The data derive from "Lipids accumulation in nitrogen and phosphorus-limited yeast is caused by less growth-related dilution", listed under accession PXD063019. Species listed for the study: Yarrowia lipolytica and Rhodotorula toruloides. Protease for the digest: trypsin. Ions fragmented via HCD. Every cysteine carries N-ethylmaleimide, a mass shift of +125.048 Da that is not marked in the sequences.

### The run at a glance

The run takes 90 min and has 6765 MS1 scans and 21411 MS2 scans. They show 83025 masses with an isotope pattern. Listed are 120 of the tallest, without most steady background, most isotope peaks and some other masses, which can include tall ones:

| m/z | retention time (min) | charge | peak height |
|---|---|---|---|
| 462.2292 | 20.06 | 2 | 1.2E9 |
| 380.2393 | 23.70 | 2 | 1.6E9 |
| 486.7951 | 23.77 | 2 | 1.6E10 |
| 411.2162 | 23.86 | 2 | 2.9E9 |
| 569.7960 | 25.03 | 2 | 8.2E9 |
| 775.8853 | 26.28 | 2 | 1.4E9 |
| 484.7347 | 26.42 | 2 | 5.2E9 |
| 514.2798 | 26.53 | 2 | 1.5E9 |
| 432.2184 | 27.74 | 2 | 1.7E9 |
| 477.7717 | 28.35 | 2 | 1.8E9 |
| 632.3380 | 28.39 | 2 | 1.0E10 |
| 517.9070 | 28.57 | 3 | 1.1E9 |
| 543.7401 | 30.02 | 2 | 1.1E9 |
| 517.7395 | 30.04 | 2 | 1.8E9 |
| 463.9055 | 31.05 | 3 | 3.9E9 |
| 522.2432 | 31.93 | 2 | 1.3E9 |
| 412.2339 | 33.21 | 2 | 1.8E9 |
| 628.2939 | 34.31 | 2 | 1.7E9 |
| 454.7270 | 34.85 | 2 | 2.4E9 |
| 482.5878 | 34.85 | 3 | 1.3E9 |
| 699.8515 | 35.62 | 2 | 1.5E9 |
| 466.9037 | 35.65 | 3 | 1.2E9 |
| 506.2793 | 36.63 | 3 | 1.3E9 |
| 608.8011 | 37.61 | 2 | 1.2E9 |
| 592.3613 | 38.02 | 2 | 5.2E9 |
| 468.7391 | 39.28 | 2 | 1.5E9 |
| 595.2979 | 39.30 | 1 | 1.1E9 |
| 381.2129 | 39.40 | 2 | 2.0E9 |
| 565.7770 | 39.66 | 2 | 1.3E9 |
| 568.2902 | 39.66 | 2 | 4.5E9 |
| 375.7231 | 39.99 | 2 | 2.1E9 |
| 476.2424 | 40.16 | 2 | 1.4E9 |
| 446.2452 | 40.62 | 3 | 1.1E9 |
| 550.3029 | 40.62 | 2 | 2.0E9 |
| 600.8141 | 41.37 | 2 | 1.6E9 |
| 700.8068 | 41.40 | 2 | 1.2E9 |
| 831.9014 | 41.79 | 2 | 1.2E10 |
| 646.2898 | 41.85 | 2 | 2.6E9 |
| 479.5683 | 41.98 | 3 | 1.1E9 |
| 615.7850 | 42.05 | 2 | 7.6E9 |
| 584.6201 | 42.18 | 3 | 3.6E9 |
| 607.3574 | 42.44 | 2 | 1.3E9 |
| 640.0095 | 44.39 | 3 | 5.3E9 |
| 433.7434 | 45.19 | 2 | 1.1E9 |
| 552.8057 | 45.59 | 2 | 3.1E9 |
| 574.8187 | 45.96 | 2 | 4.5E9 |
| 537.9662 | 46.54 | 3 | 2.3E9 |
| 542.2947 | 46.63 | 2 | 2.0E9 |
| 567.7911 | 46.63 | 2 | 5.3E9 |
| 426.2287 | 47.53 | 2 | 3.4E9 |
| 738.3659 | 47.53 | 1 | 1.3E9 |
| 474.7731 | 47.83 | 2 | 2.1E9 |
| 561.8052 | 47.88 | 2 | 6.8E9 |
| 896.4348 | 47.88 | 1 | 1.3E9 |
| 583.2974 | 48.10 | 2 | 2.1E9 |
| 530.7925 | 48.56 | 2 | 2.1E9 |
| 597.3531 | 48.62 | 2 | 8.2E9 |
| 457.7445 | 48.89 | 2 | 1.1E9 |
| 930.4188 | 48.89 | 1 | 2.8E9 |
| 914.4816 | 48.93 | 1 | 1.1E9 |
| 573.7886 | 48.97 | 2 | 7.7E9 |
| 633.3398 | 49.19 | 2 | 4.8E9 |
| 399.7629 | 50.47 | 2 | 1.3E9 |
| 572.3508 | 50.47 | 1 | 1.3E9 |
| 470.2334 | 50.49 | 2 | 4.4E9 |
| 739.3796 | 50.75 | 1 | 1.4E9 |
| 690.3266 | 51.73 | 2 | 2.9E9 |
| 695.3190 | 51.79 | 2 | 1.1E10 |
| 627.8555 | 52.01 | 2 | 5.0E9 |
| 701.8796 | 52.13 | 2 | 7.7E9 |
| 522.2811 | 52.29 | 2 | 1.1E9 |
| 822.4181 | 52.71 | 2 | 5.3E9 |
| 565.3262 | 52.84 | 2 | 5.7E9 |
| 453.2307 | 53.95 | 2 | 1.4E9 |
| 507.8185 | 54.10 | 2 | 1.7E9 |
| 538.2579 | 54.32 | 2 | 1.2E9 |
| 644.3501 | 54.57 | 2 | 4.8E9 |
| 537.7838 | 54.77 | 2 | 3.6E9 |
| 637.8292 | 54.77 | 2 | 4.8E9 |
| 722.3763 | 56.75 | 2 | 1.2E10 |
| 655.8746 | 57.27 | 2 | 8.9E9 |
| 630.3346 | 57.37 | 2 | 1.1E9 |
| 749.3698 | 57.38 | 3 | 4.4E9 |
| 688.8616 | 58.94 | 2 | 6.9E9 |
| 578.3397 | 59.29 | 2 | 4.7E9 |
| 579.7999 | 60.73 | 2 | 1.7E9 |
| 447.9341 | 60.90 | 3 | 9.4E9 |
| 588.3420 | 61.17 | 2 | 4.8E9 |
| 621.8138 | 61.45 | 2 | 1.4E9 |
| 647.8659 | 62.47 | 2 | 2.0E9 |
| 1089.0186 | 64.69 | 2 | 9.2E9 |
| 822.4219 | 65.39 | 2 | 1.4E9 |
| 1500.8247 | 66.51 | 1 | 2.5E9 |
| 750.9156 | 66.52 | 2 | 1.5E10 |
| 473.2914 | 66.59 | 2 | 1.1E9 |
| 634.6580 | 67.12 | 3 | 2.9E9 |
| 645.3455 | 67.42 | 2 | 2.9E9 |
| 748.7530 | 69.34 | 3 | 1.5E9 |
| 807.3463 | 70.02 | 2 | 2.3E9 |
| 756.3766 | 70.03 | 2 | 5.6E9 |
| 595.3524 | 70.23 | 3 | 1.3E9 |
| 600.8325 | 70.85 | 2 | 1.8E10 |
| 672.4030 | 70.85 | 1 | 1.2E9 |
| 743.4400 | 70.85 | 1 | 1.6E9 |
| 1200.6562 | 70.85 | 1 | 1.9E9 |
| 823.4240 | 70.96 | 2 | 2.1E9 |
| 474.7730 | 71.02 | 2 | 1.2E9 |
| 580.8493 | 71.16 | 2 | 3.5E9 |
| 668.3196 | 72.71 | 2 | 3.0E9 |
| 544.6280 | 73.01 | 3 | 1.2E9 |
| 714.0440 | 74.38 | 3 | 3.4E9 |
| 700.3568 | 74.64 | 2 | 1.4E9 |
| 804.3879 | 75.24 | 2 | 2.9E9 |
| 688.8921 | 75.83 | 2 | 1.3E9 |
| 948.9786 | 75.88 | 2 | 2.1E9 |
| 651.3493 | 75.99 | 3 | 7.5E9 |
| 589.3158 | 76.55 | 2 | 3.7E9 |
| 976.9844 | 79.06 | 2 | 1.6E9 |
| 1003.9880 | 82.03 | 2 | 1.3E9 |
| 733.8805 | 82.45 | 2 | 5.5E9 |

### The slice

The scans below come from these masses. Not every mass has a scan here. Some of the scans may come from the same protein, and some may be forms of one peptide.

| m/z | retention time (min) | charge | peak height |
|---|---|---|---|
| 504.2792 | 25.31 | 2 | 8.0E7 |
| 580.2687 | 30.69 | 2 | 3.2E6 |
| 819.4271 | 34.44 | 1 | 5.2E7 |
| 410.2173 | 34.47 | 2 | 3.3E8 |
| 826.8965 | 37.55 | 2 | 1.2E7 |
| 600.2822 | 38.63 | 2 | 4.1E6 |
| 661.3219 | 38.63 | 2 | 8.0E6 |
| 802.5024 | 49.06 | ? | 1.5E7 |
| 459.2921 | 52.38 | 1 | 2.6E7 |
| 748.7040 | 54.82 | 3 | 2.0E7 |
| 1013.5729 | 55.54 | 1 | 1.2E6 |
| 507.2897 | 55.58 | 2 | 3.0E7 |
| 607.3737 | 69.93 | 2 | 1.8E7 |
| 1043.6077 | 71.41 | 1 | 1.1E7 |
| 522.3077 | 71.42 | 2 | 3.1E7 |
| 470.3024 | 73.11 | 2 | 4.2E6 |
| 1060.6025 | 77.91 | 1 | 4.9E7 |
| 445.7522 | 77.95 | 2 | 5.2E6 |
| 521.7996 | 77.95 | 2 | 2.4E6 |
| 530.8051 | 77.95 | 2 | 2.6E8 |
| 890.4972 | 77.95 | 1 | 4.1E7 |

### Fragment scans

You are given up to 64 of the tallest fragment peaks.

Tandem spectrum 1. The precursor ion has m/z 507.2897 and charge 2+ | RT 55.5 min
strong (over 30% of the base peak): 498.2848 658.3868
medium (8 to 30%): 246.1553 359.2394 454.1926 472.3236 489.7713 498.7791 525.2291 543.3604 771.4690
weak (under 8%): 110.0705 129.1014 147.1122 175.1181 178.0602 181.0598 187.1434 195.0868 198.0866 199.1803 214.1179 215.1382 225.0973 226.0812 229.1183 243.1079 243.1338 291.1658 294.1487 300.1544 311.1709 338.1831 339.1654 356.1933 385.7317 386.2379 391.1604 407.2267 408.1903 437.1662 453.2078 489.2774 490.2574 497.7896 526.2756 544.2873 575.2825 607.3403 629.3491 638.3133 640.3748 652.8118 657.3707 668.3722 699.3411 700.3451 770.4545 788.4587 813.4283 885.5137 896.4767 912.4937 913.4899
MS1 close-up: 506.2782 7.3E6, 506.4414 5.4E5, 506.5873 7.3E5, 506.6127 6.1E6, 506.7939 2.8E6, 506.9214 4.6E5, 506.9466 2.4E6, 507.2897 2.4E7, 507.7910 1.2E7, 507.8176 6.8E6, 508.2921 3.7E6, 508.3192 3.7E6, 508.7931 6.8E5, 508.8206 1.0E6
Possible peptides:
  QNLDALLAR (prob. 99%)
From: NAD(P)-binding protein (AAT19DRAFT_13774, A0A2T0A9T5)
Peak identities: 175.1181 y1 | 225.0973 b2-H2O | 226.0812 b2-NH3 | 229.1183 internal-LD | 243.1079 b2 | 246.1553 y2 | 300.1544 internal-LDA | 338.1831 b3-H2O | 339.1654 b3-NH3 | 356.1933 b3 | 359.2394 y3 | 386.2379 y7²⁺ | 453.2078 b4-H2O | 454.1926 b4-NH3 | 472.3236 y4 | 498.2848 parent-H2O²⁺ | 498.7791 parent-NH3²⁺ | 525.2291 b5-NH3 | 543.3604 y5 | 638.3133 b6-NH3 | 640.3748 y6-H2O | 658.3868 y6 | 771.4690 y7 | 885.5137 y8

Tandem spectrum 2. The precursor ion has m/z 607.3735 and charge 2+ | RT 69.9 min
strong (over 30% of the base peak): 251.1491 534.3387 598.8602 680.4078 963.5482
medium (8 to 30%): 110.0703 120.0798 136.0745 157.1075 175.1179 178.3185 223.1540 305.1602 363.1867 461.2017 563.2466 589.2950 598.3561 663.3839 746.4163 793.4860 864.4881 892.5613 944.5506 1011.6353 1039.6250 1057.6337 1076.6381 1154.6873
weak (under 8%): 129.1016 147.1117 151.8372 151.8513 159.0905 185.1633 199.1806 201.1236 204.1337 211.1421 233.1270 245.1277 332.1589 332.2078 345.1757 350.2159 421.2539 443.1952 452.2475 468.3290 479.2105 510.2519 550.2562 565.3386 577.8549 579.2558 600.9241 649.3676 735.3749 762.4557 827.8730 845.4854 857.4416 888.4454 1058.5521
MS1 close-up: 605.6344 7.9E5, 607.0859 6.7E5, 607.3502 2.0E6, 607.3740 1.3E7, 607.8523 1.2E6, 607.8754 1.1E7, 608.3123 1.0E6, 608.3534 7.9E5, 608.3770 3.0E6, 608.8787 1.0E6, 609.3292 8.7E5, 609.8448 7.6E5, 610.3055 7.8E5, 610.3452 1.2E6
Possible peptides:
  RLVVPDLVFR (prob. 99%)
From: BY PROTMAP: gi|342319308|gb|EGU11257.1| Nuclear pore complex protein [Rhodotorula glutinis ATCC 204091] (FGENESH: predicted gene_1.734, A0A0K3C7R5)
Peak identities: 120.0798 immonium F | 157.1075 y1-H2O | 175.1179 y1 | 305.1602 y2-NH3 | 421.2539 y3 | 468.3290 b4 | 534.3387 y4 | 598.8602 parent-NH3²⁺ | 649.3676 y5 | 663.3839 b6-NH3 | 680.4078 b6 | 746.4163 y6 | 793.4860 b7 | 845.4854 y7 | 892.5613 b8 | 944.5506 y8 | 1011.6353 a9 | 1039.6250 b9 | 1057.6337 y9

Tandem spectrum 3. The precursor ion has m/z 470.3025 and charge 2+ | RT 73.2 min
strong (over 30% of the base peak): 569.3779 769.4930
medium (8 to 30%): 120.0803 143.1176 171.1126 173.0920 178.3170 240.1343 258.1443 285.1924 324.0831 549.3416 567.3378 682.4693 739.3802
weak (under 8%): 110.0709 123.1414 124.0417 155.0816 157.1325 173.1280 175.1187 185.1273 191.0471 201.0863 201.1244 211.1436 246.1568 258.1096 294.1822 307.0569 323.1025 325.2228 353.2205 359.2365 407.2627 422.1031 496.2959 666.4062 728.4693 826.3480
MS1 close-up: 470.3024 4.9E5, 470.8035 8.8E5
Possible peptides:
  GLSLPLIAR (prob. 99%)
From: BY PROTMAP: gi|342319308|gb|EGU11257.1| Nuclear pore complex protein [Rhodotorula glutinis ATCC 204091] (FGENESH: predicted gene_1.734, A0A0K3C7R5)
Peak identities: 143.1176 a2 | 157.1325 internal-IA-CO | 171.1126 b2 | 173.1280 internal-LS-CO | 175.1187 y1 | 185.1273 internal-IA | 201.1244 internal-LS | 211.1436 internal-LP | 240.1343 b3-H2O | 246.1568 y2 | 258.1443 b3 | 285.1924 y5²⁺ | 353.2205 b4-H2O | 359.2365 y3 | 569.3779 y5 | 769.4930 y7

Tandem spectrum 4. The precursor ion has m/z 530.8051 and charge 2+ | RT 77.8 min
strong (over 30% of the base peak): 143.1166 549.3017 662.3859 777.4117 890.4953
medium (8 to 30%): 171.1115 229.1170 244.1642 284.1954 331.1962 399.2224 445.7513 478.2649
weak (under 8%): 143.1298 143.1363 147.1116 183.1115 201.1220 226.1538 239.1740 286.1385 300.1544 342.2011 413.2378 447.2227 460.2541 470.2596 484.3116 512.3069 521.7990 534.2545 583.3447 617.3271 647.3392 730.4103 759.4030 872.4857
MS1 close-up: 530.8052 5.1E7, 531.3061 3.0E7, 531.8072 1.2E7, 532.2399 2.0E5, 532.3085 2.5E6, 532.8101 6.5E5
Possible peptides:
  GILDIAFSPK (prob. 99%)
From: Eukaryotic translation initiation factor 2A (FGENESH: predicted gene_2.535, A0A0K3CAE2)
Peak identities: 143.1166 a2 | 147.1116 y1 | 171.1115 b2 | 201.1220 internal-LD-CO | 226.1538 y2-H2O | 229.1170 internal-LD | 244.1642 y2 | 284.1954 b3 | 300.1544 internal-DIA | 331.1962 y3 | 342.2011 internal-ILD | 399.2224 b4 | 413.2378 internal-LDIA | 445.7513 y8²⁺ | 447.2227 internal-DIAF | 460.2541 y4-H2O | 478.2649 y4 | 484.3116 a5 | 512.3069 b5 | 521.7990 parent-H2O²⁺ | 549.3017 y5 | 583.3447 b6 | 662.3859 y6 | 730.4103 b7 | 759.4030 y7-H2O | 777.4117 y7 | 872.4857 y8-H2O | 890.4953 y8

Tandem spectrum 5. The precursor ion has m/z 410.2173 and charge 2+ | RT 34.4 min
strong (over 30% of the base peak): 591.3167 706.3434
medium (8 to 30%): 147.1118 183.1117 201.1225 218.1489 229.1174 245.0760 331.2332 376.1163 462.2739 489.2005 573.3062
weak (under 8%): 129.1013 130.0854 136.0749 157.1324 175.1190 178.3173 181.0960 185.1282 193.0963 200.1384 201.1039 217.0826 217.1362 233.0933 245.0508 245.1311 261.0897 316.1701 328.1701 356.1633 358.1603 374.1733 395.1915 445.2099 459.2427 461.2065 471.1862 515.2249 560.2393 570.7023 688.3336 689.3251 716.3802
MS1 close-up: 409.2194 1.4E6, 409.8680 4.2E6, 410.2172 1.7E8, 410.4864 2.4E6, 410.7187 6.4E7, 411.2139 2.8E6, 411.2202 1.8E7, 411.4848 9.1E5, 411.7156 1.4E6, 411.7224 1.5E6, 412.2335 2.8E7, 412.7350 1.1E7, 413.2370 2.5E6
Possible peptides:
  LDEMLAK (prob. 99%)
From: Adenylate kinase (FGENESH: predicted gene_7.363, A0A0K3CHK1)
Peak identities: 129.1013 y1-H2O | 130.0854 y1-NH3 | 147.1118 y1 | 157.1324 internal-LA-CO | 185.1282 internal-LA | 200.1384 y2-H2O | 201.1225 a2 | 217.0826 internal-DE-CO | 217.1362 internal-ML-CO | 218.1489 y2 | 229.1174 b2 | 233.0933 internal-EM-CO | 245.0760 internal-DE | 245.1311 internal-ML | 261.0897 internal-EM | 316.1701 internal-MLA | 331.2332 y3 | 356.1633 internal-EML-H2O | 358.1603 b3 | 374.1733 internal-EML | 376.1163 internal-DEM | 445.2099 internal-EMLA | 461.2065 a4 | 462.2739 y4 | 471.1862 b4-H2O | 489.2005 b4 | 573.3062 y5-H2O | 591.3167 y5 | 688.3336 y6-H2O | 706.3434 y6

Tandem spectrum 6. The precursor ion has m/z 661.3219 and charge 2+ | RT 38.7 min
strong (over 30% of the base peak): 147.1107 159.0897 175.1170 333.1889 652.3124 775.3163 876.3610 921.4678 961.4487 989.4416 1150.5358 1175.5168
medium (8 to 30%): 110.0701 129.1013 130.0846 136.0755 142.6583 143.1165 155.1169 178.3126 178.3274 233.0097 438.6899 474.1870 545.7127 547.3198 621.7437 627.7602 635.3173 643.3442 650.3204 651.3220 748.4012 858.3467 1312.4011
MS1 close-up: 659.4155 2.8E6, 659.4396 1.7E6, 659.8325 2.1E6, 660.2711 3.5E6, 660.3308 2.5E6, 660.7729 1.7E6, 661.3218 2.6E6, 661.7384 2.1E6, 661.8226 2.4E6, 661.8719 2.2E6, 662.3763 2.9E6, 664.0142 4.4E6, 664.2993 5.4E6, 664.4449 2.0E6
Possible peptides:
  RSDDTAETLWK (prob. 99%)
From: Adenylate kinase (FGENESH: predicted gene_7.363, A0A0K3CHK1)
Peak identities: 129.1013 y1-H2O | 130.0846 y1-NH3 | 147.1107 y1 | 159.0897 immonium W | 333.1889 y2 | 438.6899 b8²⁺ | 474.1870 b4 | 547.3198 y4 | 652.3124 parent-H2O²⁺ | 775.3163 b7 | 858.3467 b8-H2O | 876.3610 b8 | 961.4487 a9 | 989.4416 b9 | 1175.5168 b10

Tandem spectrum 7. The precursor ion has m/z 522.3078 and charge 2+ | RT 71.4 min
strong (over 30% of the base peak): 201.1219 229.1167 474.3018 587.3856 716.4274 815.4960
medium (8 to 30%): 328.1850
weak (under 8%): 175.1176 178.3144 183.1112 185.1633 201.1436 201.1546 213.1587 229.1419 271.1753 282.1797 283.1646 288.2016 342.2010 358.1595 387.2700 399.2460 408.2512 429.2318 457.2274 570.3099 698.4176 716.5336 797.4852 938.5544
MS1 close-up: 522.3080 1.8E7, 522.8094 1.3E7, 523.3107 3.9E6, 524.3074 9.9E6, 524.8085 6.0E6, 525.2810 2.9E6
Possible peptides:
  DLVELSVIR (prob. 99%)
From: BY PROTMAP: gi|342319308|gb|EGU11257.1| Nuclear pore complex protein [Rhodotorula glutinis ATCC 204091] (FGENESH: predicted gene_1.734, A0A0K3C7R5)
Peak identities: 175.1176 y1 | 185.1633 internal-LV-CO | 201.1219 a2 | 213.1587 internal-LV | 229.1167 b2 | 229.1419 y4-NH3²⁺ | 271.1753 y2-NH3 | 288.2016 y2 | 328.1850 b3 | 342.2010 internal-LVE | 387.2700 y3 | 399.2460 y7-H2O²⁺ | 408.2512 y7²⁺ | 429.2318 a4 | 457.2274 b4 | 474.3018 y4 | 570.3099 b5 | 587.3856 y5 | 698.4176 y6-H2O | 716.4274 y6 | 797.4852 y7-H2O | 815.4960 y7

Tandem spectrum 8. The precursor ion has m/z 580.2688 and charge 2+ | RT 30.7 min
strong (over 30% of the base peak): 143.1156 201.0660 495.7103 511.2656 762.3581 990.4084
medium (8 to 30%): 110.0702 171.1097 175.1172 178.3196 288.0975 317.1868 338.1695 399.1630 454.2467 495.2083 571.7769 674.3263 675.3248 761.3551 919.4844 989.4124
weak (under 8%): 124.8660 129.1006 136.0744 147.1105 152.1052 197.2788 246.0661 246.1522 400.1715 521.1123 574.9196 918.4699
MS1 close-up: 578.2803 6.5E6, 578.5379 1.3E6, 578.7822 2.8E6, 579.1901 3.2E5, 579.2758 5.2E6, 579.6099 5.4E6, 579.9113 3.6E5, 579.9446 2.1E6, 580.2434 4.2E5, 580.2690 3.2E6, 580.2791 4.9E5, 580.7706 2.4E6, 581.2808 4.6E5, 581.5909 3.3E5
Possible peptides:
  GLCSYGHAAR (prob. 99%)
From: FGENESH: predicted gene_10.142 protein (FGENESH: predicted gene_10.142, A0A0K3CIG3)
Peak identities: 110.0702 immonium H | 136.0744 immonium Y | 143.1156 a2 | 171.1097 b2 | 175.1172 y1 | 246.1522 y2 | 317.1868 y3 | 399.1630 b3 | 454.2467 y4 | 495.2083 y8²⁺ | 511.2656 y5 | 674.3263 y6 | 761.3551 y7 | 989.4124 y8

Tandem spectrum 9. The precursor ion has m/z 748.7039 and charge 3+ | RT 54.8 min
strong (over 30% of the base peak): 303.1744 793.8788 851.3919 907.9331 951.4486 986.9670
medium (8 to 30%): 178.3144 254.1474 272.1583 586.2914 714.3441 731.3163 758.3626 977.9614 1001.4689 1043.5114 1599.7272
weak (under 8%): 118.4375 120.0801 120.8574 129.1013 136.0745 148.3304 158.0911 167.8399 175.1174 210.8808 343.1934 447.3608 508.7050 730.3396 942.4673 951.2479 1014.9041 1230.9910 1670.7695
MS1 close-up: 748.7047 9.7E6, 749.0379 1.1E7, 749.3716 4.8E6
Possible peptides:
  ASLASLDAGRGPFGTEQPADQR (prob. 99%)
From: BY PROTMAP: gi|342319308|gb|EGU11257.1| Nuclear pore complex protein [Rhodotorula glutinis ATCC 204091] (FGENESH: predicted gene_1.734, A0A0K3C7R5)
Peak identities: 120.0801 immonium F | 158.0911 y1-NH3 | 175.1174 y1 | 254.1474 b3-H2O | 272.1583 b3 | 303.1744 y2 | 343.1934 b4 | 586.2914 y5 | 714.3441 y6 | 758.3626 y14²⁺ | 793.8788 y15²⁺ | 851.3919 y16²⁺ | 907.9331 y17²⁺ | 951.4486 y18²⁺ | 977.9614 y19-H2O²⁺ | 986.9670 y19²⁺ | 1043.5114 y20²⁺

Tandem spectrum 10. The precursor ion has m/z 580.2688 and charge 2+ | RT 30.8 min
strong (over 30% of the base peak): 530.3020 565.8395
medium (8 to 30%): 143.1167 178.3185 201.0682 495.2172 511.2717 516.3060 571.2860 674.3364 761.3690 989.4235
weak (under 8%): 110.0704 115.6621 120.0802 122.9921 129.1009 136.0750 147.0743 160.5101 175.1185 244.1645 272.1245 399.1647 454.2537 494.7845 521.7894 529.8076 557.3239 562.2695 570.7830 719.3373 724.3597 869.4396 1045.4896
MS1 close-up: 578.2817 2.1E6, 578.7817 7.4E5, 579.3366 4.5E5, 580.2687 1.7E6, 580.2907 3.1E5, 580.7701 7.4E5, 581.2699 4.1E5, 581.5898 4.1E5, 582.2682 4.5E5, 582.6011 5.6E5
Same precursor as scan 8 and at about the same time. The peaks in common include that scan's b3, y1, y4, y5, y6, y7, y8 and y8²⁺.
Possible peptides:
  GLCSYGHAAR (prob. 99%)
From: FGENESH: predicted gene_10.142 protein (FGENESH: predicted gene_10.142, A0A0K3CIG3)
Peak identities: 110.0704 immonium H | 136.0750 immonium Y | 143.1167 a2 | 175.1185 y1 | 399.1647 b3 | 454.2537 y4 | 495.2172 y8²⁺ | 511.2717 y5 | 674.3364 y6 | 761.3690 y7 | 989.4235 y8

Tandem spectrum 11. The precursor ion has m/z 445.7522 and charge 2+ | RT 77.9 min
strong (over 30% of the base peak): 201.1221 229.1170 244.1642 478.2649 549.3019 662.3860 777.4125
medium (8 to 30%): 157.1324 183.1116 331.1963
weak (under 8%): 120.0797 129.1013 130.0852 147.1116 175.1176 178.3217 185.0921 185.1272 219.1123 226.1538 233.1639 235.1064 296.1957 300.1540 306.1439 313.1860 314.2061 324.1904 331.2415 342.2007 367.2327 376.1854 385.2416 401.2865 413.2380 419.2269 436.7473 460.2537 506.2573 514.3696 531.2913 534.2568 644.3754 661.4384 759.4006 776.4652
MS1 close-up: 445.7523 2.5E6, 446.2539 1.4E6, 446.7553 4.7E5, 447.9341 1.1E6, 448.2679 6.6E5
Against scan 4, the neutral mass is about 170.11 Da lighter. The two peak together, so the shorter may have broken off the longer in the ion source. The peaks in common include that scan's y1, y2, y3, y4, y5, y6 and y7. Shifted by that mass: that scan's b4 to 229.1170 (b2 here), b5 to 342.2007 (b3 here), b6 to 413.2380 (b4 here).
Possible peptides:
  LDIAFSPK (prob. 99%)
From: Eukaryotic translation initiation factor 2A (FGENESH: predicted gene_2.535, A0A0K3CAE2)
Peak identities: 120.0797 immonium F | 129.1013 y1-H2O | 130.0852 y1-NH3 | 147.1116 y1 | 157.1324 internal-IA-CO | 185.0921 internal-SP | 185.1272 internal-IA | 201.1221 a2 | 219.1123 internal-AF | 226.1538 y2-H2O | 229.1170 b2 | 235.1064 internal-FS | 244.1642 y2 | 300.1540 internal-DIA | 306.1439 internal-AFS | 313.1860 y3-H2O | 314.2061 a3 | 324.1904 b3-H2O | 331.1963 y3 | 342.2007 b3 | 385.2416 a4 | 413.2380 b4 | 419.2269 internal-IAFS | 436.7473 parent-H2O²⁺ | 460.2537 y4-H2O | 478.2649 y4 | 531.2913 y5-H2O | 549.3019 y5 | 644.3754 y6-H2O | 662.3860 y6 | 759.4006 y7-H2O | 777.4125 y7

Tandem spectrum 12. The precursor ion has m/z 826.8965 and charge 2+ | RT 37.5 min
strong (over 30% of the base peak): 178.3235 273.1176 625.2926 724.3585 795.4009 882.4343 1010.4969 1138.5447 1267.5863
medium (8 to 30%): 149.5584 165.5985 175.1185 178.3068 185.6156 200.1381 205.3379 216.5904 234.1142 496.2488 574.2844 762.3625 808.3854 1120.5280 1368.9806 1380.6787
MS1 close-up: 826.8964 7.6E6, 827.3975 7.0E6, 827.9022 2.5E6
Possible peptides:
  ASNLEQQSAVESYAR (prob. 99%)
From: BY PROTMAP: gi|342319308|gb|EGU11257.1| Nuclear pore complex protein [Rhodotorula glutinis ATCC 204091] (FGENESH: predicted gene_1.734, A0A0K3C7R5)
Peak identities: 175.1185 y1 | 273.1176 b3 | 496.2488 y4 | 625.2926 y5 | 724.3585 y6 | 795.4009 y7 | 882.4343 y8 | 1010.4969 y9 | 1120.5280 y10-H2O | 1138.5447 y10 | 1267.5863 y11 | 1380.6787 y12

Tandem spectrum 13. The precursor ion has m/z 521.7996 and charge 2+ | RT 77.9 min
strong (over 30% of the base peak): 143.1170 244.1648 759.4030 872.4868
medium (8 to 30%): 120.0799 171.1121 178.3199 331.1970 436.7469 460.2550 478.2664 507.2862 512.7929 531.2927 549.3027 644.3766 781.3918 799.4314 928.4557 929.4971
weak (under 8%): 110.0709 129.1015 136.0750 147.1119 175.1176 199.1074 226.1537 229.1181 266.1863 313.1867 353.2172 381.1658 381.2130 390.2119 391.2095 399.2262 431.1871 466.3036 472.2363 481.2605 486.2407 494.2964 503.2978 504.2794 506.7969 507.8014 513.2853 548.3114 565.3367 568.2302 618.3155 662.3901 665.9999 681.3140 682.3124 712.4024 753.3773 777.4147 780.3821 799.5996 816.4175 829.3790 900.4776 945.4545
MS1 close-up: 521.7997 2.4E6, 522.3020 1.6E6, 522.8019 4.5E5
Compared with scan 4, the neutral mass is about 18.01 Da lighter. Shared peaks include that scan's b2, y1, y2, y3, y4, y5 and y6. Moved by the same mass: scan 4's b4 to 381.2130, b5 to 494.2964, b6 to 565.3367, b7 to 712.4024, y7 to 759.4030.
Possible peptides:
  GILD(-h2o)IAFSPK (prob. 75%)
From: Eukaryotic translation initiation factor 2A (FGENESH: predicted gene_2.535, A0A0K3CAE2), if the peptide is right
Peak identities: 120.0799 immonium F | 129.1015 y1-H2O | 143.1170 a2 | 147.1119 y1 | 171.1121 b2 | 226.1537 y2-H2O | 244.1648 y2 | 266.1863 b3-H2O | 313.1867 y3-H2O | 331.1970 y3 | 353.2172 a4 | 381.2130 b4 | 436.7469 y8²⁺ | 460.2550 y4-H2O | 466.3036 a5 | 478.2664 y4 | 494.2964 b5 | 512.7929 parent-H2O²⁺ | 513.2853 parent-NH3²⁺ | 531.2927 y5-H2O | 549.3027 y5 | 565.3367 b6 | 644.3766 y6-H2O | 662.3901 y6 | 712.4024 b7 | 759.4030 y7 | 799.4314 b8 | 872.4868 y8

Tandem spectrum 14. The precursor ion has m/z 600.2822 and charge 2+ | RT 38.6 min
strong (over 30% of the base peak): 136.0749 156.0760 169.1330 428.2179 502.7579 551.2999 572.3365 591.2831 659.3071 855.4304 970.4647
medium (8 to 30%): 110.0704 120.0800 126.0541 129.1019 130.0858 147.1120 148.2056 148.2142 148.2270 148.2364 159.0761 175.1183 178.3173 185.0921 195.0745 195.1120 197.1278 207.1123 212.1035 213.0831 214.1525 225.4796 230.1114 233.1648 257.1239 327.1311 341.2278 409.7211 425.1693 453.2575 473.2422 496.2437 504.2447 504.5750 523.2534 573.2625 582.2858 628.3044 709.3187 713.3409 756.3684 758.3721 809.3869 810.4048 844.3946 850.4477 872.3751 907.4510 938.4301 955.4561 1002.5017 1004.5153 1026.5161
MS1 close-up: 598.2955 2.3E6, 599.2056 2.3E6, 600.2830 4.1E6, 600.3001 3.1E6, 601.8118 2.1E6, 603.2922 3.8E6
Possible peptides:
  QTDPVADYYK (prob. 95%)
From: Adenylate kinase (FGENESH: predicted gene_7.363, A0A0K3CHK1)
Peak identities: 129.1019 y1-H2O | 130.0858 y1-NH3 | 136.0749 immonium Y | 147.1120 y1 | 212.1035 b2-H2O | 213.0831 b2-NH3 | 230.1114 b2 | 327.1311 b3-H2O | 425.1693 b4-NH3 | 428.2179 y7²⁺ | 473.2422 y3 | 523.2534 b5-H2O | 591.2831 parent-H2O²⁺ | 659.3071 y5 | 709.3187 b7-H2O | 758.3721 y6 | 855.4304 y7 | 872.3751 b8-H2O | 970.4647 y8

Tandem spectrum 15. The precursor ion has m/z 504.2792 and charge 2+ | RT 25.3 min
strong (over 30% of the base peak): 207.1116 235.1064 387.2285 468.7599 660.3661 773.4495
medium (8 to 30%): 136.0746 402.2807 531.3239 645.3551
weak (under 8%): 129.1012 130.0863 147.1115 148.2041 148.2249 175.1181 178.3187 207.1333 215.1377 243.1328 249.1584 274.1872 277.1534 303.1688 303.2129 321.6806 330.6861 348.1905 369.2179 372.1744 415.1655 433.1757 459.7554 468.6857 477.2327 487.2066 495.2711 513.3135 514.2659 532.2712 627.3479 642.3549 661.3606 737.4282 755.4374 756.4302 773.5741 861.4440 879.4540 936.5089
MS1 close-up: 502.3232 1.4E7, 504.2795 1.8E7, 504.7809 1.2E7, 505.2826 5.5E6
Possible peptides:
  AYLEEVRK (prob. 99%)
From: BY PROTMAP: gi|342319308|gb|EGU11257.1| Nuclear pore complex protein [Rhodotorula glutinis ATCC 204091] (FGENESH: predicted gene_1.734, A0A0K3C7R5)
Peak identities: 129.1012 y1-H2O | 130.0863 y1-NH3 | 136.0746 immonium Y | 147.1115 y1 | 207.1116 a2 | 215.1377 internal-LE-CO | 235.1064 b2 | 243.1328 internal-LE | 249.1584 internal-YL-CO | 277.1534 internal-YL | 303.2129 y2 | 321.6806 y5-H2O²⁺ | 330.6861 y5²⁺ | 348.1905 b3 | 372.1744 internal-LEE | 387.2285 y6²⁺ | 402.2807 y3 | 459.7554 y7-H2O²⁺ | 468.7599 y7²⁺ | 477.2327 b4 | 495.2711 parent-H2O²⁺ | 513.3135 y4-H2O | 531.3239 y4 | 642.3549 y5-H2O | 660.3661 y5 | 755.4374 y6-H2O | 773.4495 y6 | 861.4440 b7 | 936.5089 y7

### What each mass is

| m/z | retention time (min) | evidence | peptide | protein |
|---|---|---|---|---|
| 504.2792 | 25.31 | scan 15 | AYLEEVRK | BY PROTMAP: gi|342319308|gb|EGU11257.1| Nuclear pore complex protein [Rhodotorula glutinis ATCC 204091] (A0A0K3C7R5) |
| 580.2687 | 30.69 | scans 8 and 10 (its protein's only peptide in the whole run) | GLCSYGHAAR | FGENESH: predicted gene_10.142 protein (A0A0K3CIG3) (rests on one peptide) |
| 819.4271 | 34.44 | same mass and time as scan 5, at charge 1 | LDEMLAK | Adenylate kinase (A0A0K3CHK1) |
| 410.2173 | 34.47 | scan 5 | LDEMLAK | Adenylate kinase (A0A0K3CHK1) |
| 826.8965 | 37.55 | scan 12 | ASNLEQQSAVESYAR | BY PROTMAP: gi|342319308|gb|EGU11257.1| Nuclear pore complex protein [Rhodotorula glutinis ATCC 204091] (A0A0K3C7R5) |
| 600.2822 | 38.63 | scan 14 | QTDPVADYYK | Adenylate kinase (A0A0K3CHK1) |
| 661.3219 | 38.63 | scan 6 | RSDDTAETLWK | Adenylate kinase (A0A0K3CHK1) |
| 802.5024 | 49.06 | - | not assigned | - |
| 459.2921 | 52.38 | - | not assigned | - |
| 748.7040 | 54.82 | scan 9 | ASLASLDAGRGPFGTEQPADQR | BY PROTMAP: gi|342319308|gb|EGU11257.1| Nuclear pore complex protein [Rhodotorula glutinis ATCC 204091] (A0A0K3C7R5) |
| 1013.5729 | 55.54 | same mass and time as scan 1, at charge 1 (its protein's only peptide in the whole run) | QNLDALLAR | NAD(P)-binding protein (A0A2T0A9T5) (rests on one peptide) |
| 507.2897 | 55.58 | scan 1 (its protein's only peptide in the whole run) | QNLDALLAR | NAD(P)-binding protein (A0A2T0A9T5) (rests on one peptide) |
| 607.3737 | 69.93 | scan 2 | RLVVPDLVFR | BY PROTMAP: gi|342319308|gb|EGU11257.1| Nuclear pore complex protein [Rhodotorula glutinis ATCC 204091] (A0A0K3C7R5) |
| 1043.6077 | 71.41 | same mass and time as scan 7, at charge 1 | DLVELSVIR | BY PROTMAP: gi|342319308|gb|EGU11257.1| Nuclear pore complex protein [Rhodotorula glutinis ATCC 204091] (A0A0K3C7R5) |
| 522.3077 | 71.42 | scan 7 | DLVELSVIR | BY PROTMAP: gi|342319308|gb|EGU11257.1| Nuclear pore complex protein [Rhodotorula glutinis ATCC 204091] (A0A0K3C7R5) |
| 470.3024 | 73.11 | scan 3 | GLSLPLIAR | BY PROTMAP: gi|342319308|gb|EGU11257.1| Nuclear pore complex protein [Rhodotorula glutinis ATCC 204091] (A0A0K3C7R5) |
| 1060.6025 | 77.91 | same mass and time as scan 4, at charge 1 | GILDIAFSPK | Eukaryotic translation initiation factor 2A (A0A0K3CAE2) |
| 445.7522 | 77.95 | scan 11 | LDIAFSPK | Eukaryotic translation initiation factor 2A (A0A0K3CAE2) |
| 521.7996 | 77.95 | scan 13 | GILD(-h2o)IAFSPK (uncertain) | Eukaryotic translation initiation factor 2A (A0A0K3CAE2), if the peptide is right |
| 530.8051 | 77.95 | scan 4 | GILDIAFSPK | Eukaryotic translation initiation factor 2A (A0A0K3CAE2) |
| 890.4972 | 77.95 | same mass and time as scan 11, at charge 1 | LDIAFSPK | Eukaryotic translation initiation factor 2A (A0A0K3CAE2) |

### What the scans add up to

- Scans 2, 3, 7, 9, 12 and 15: 6 peptides of BY PROTMAP: gi|342319308|gb|EGU11257.1| Nuclear pore complex protein [Rhodotorula glutinis ATCC 204091] (FGENESH: predicted gene_1.734, A0A0K3C7R5). These scans cover residues 104-112, 467-481, 506-514, 716-725 and 779-808 of its 2763 residues.
- Scans 4 and 11: 2 peptides of Eukaryotic translation initiation factor 2A (FGENESH: predicted gene_2.535, A0A0K3CAE2). These scans cover residues 76-85 of its 622 residues. Scan 13 may belong here too.
- Scans 5, 6 and 14: 3 peptides of Adenylate kinase (FGENESH: predicted gene_7.363, A0A0K3CHK1). These scans cover residues 769-775, 833-843 and 851-860 of its 891 residues.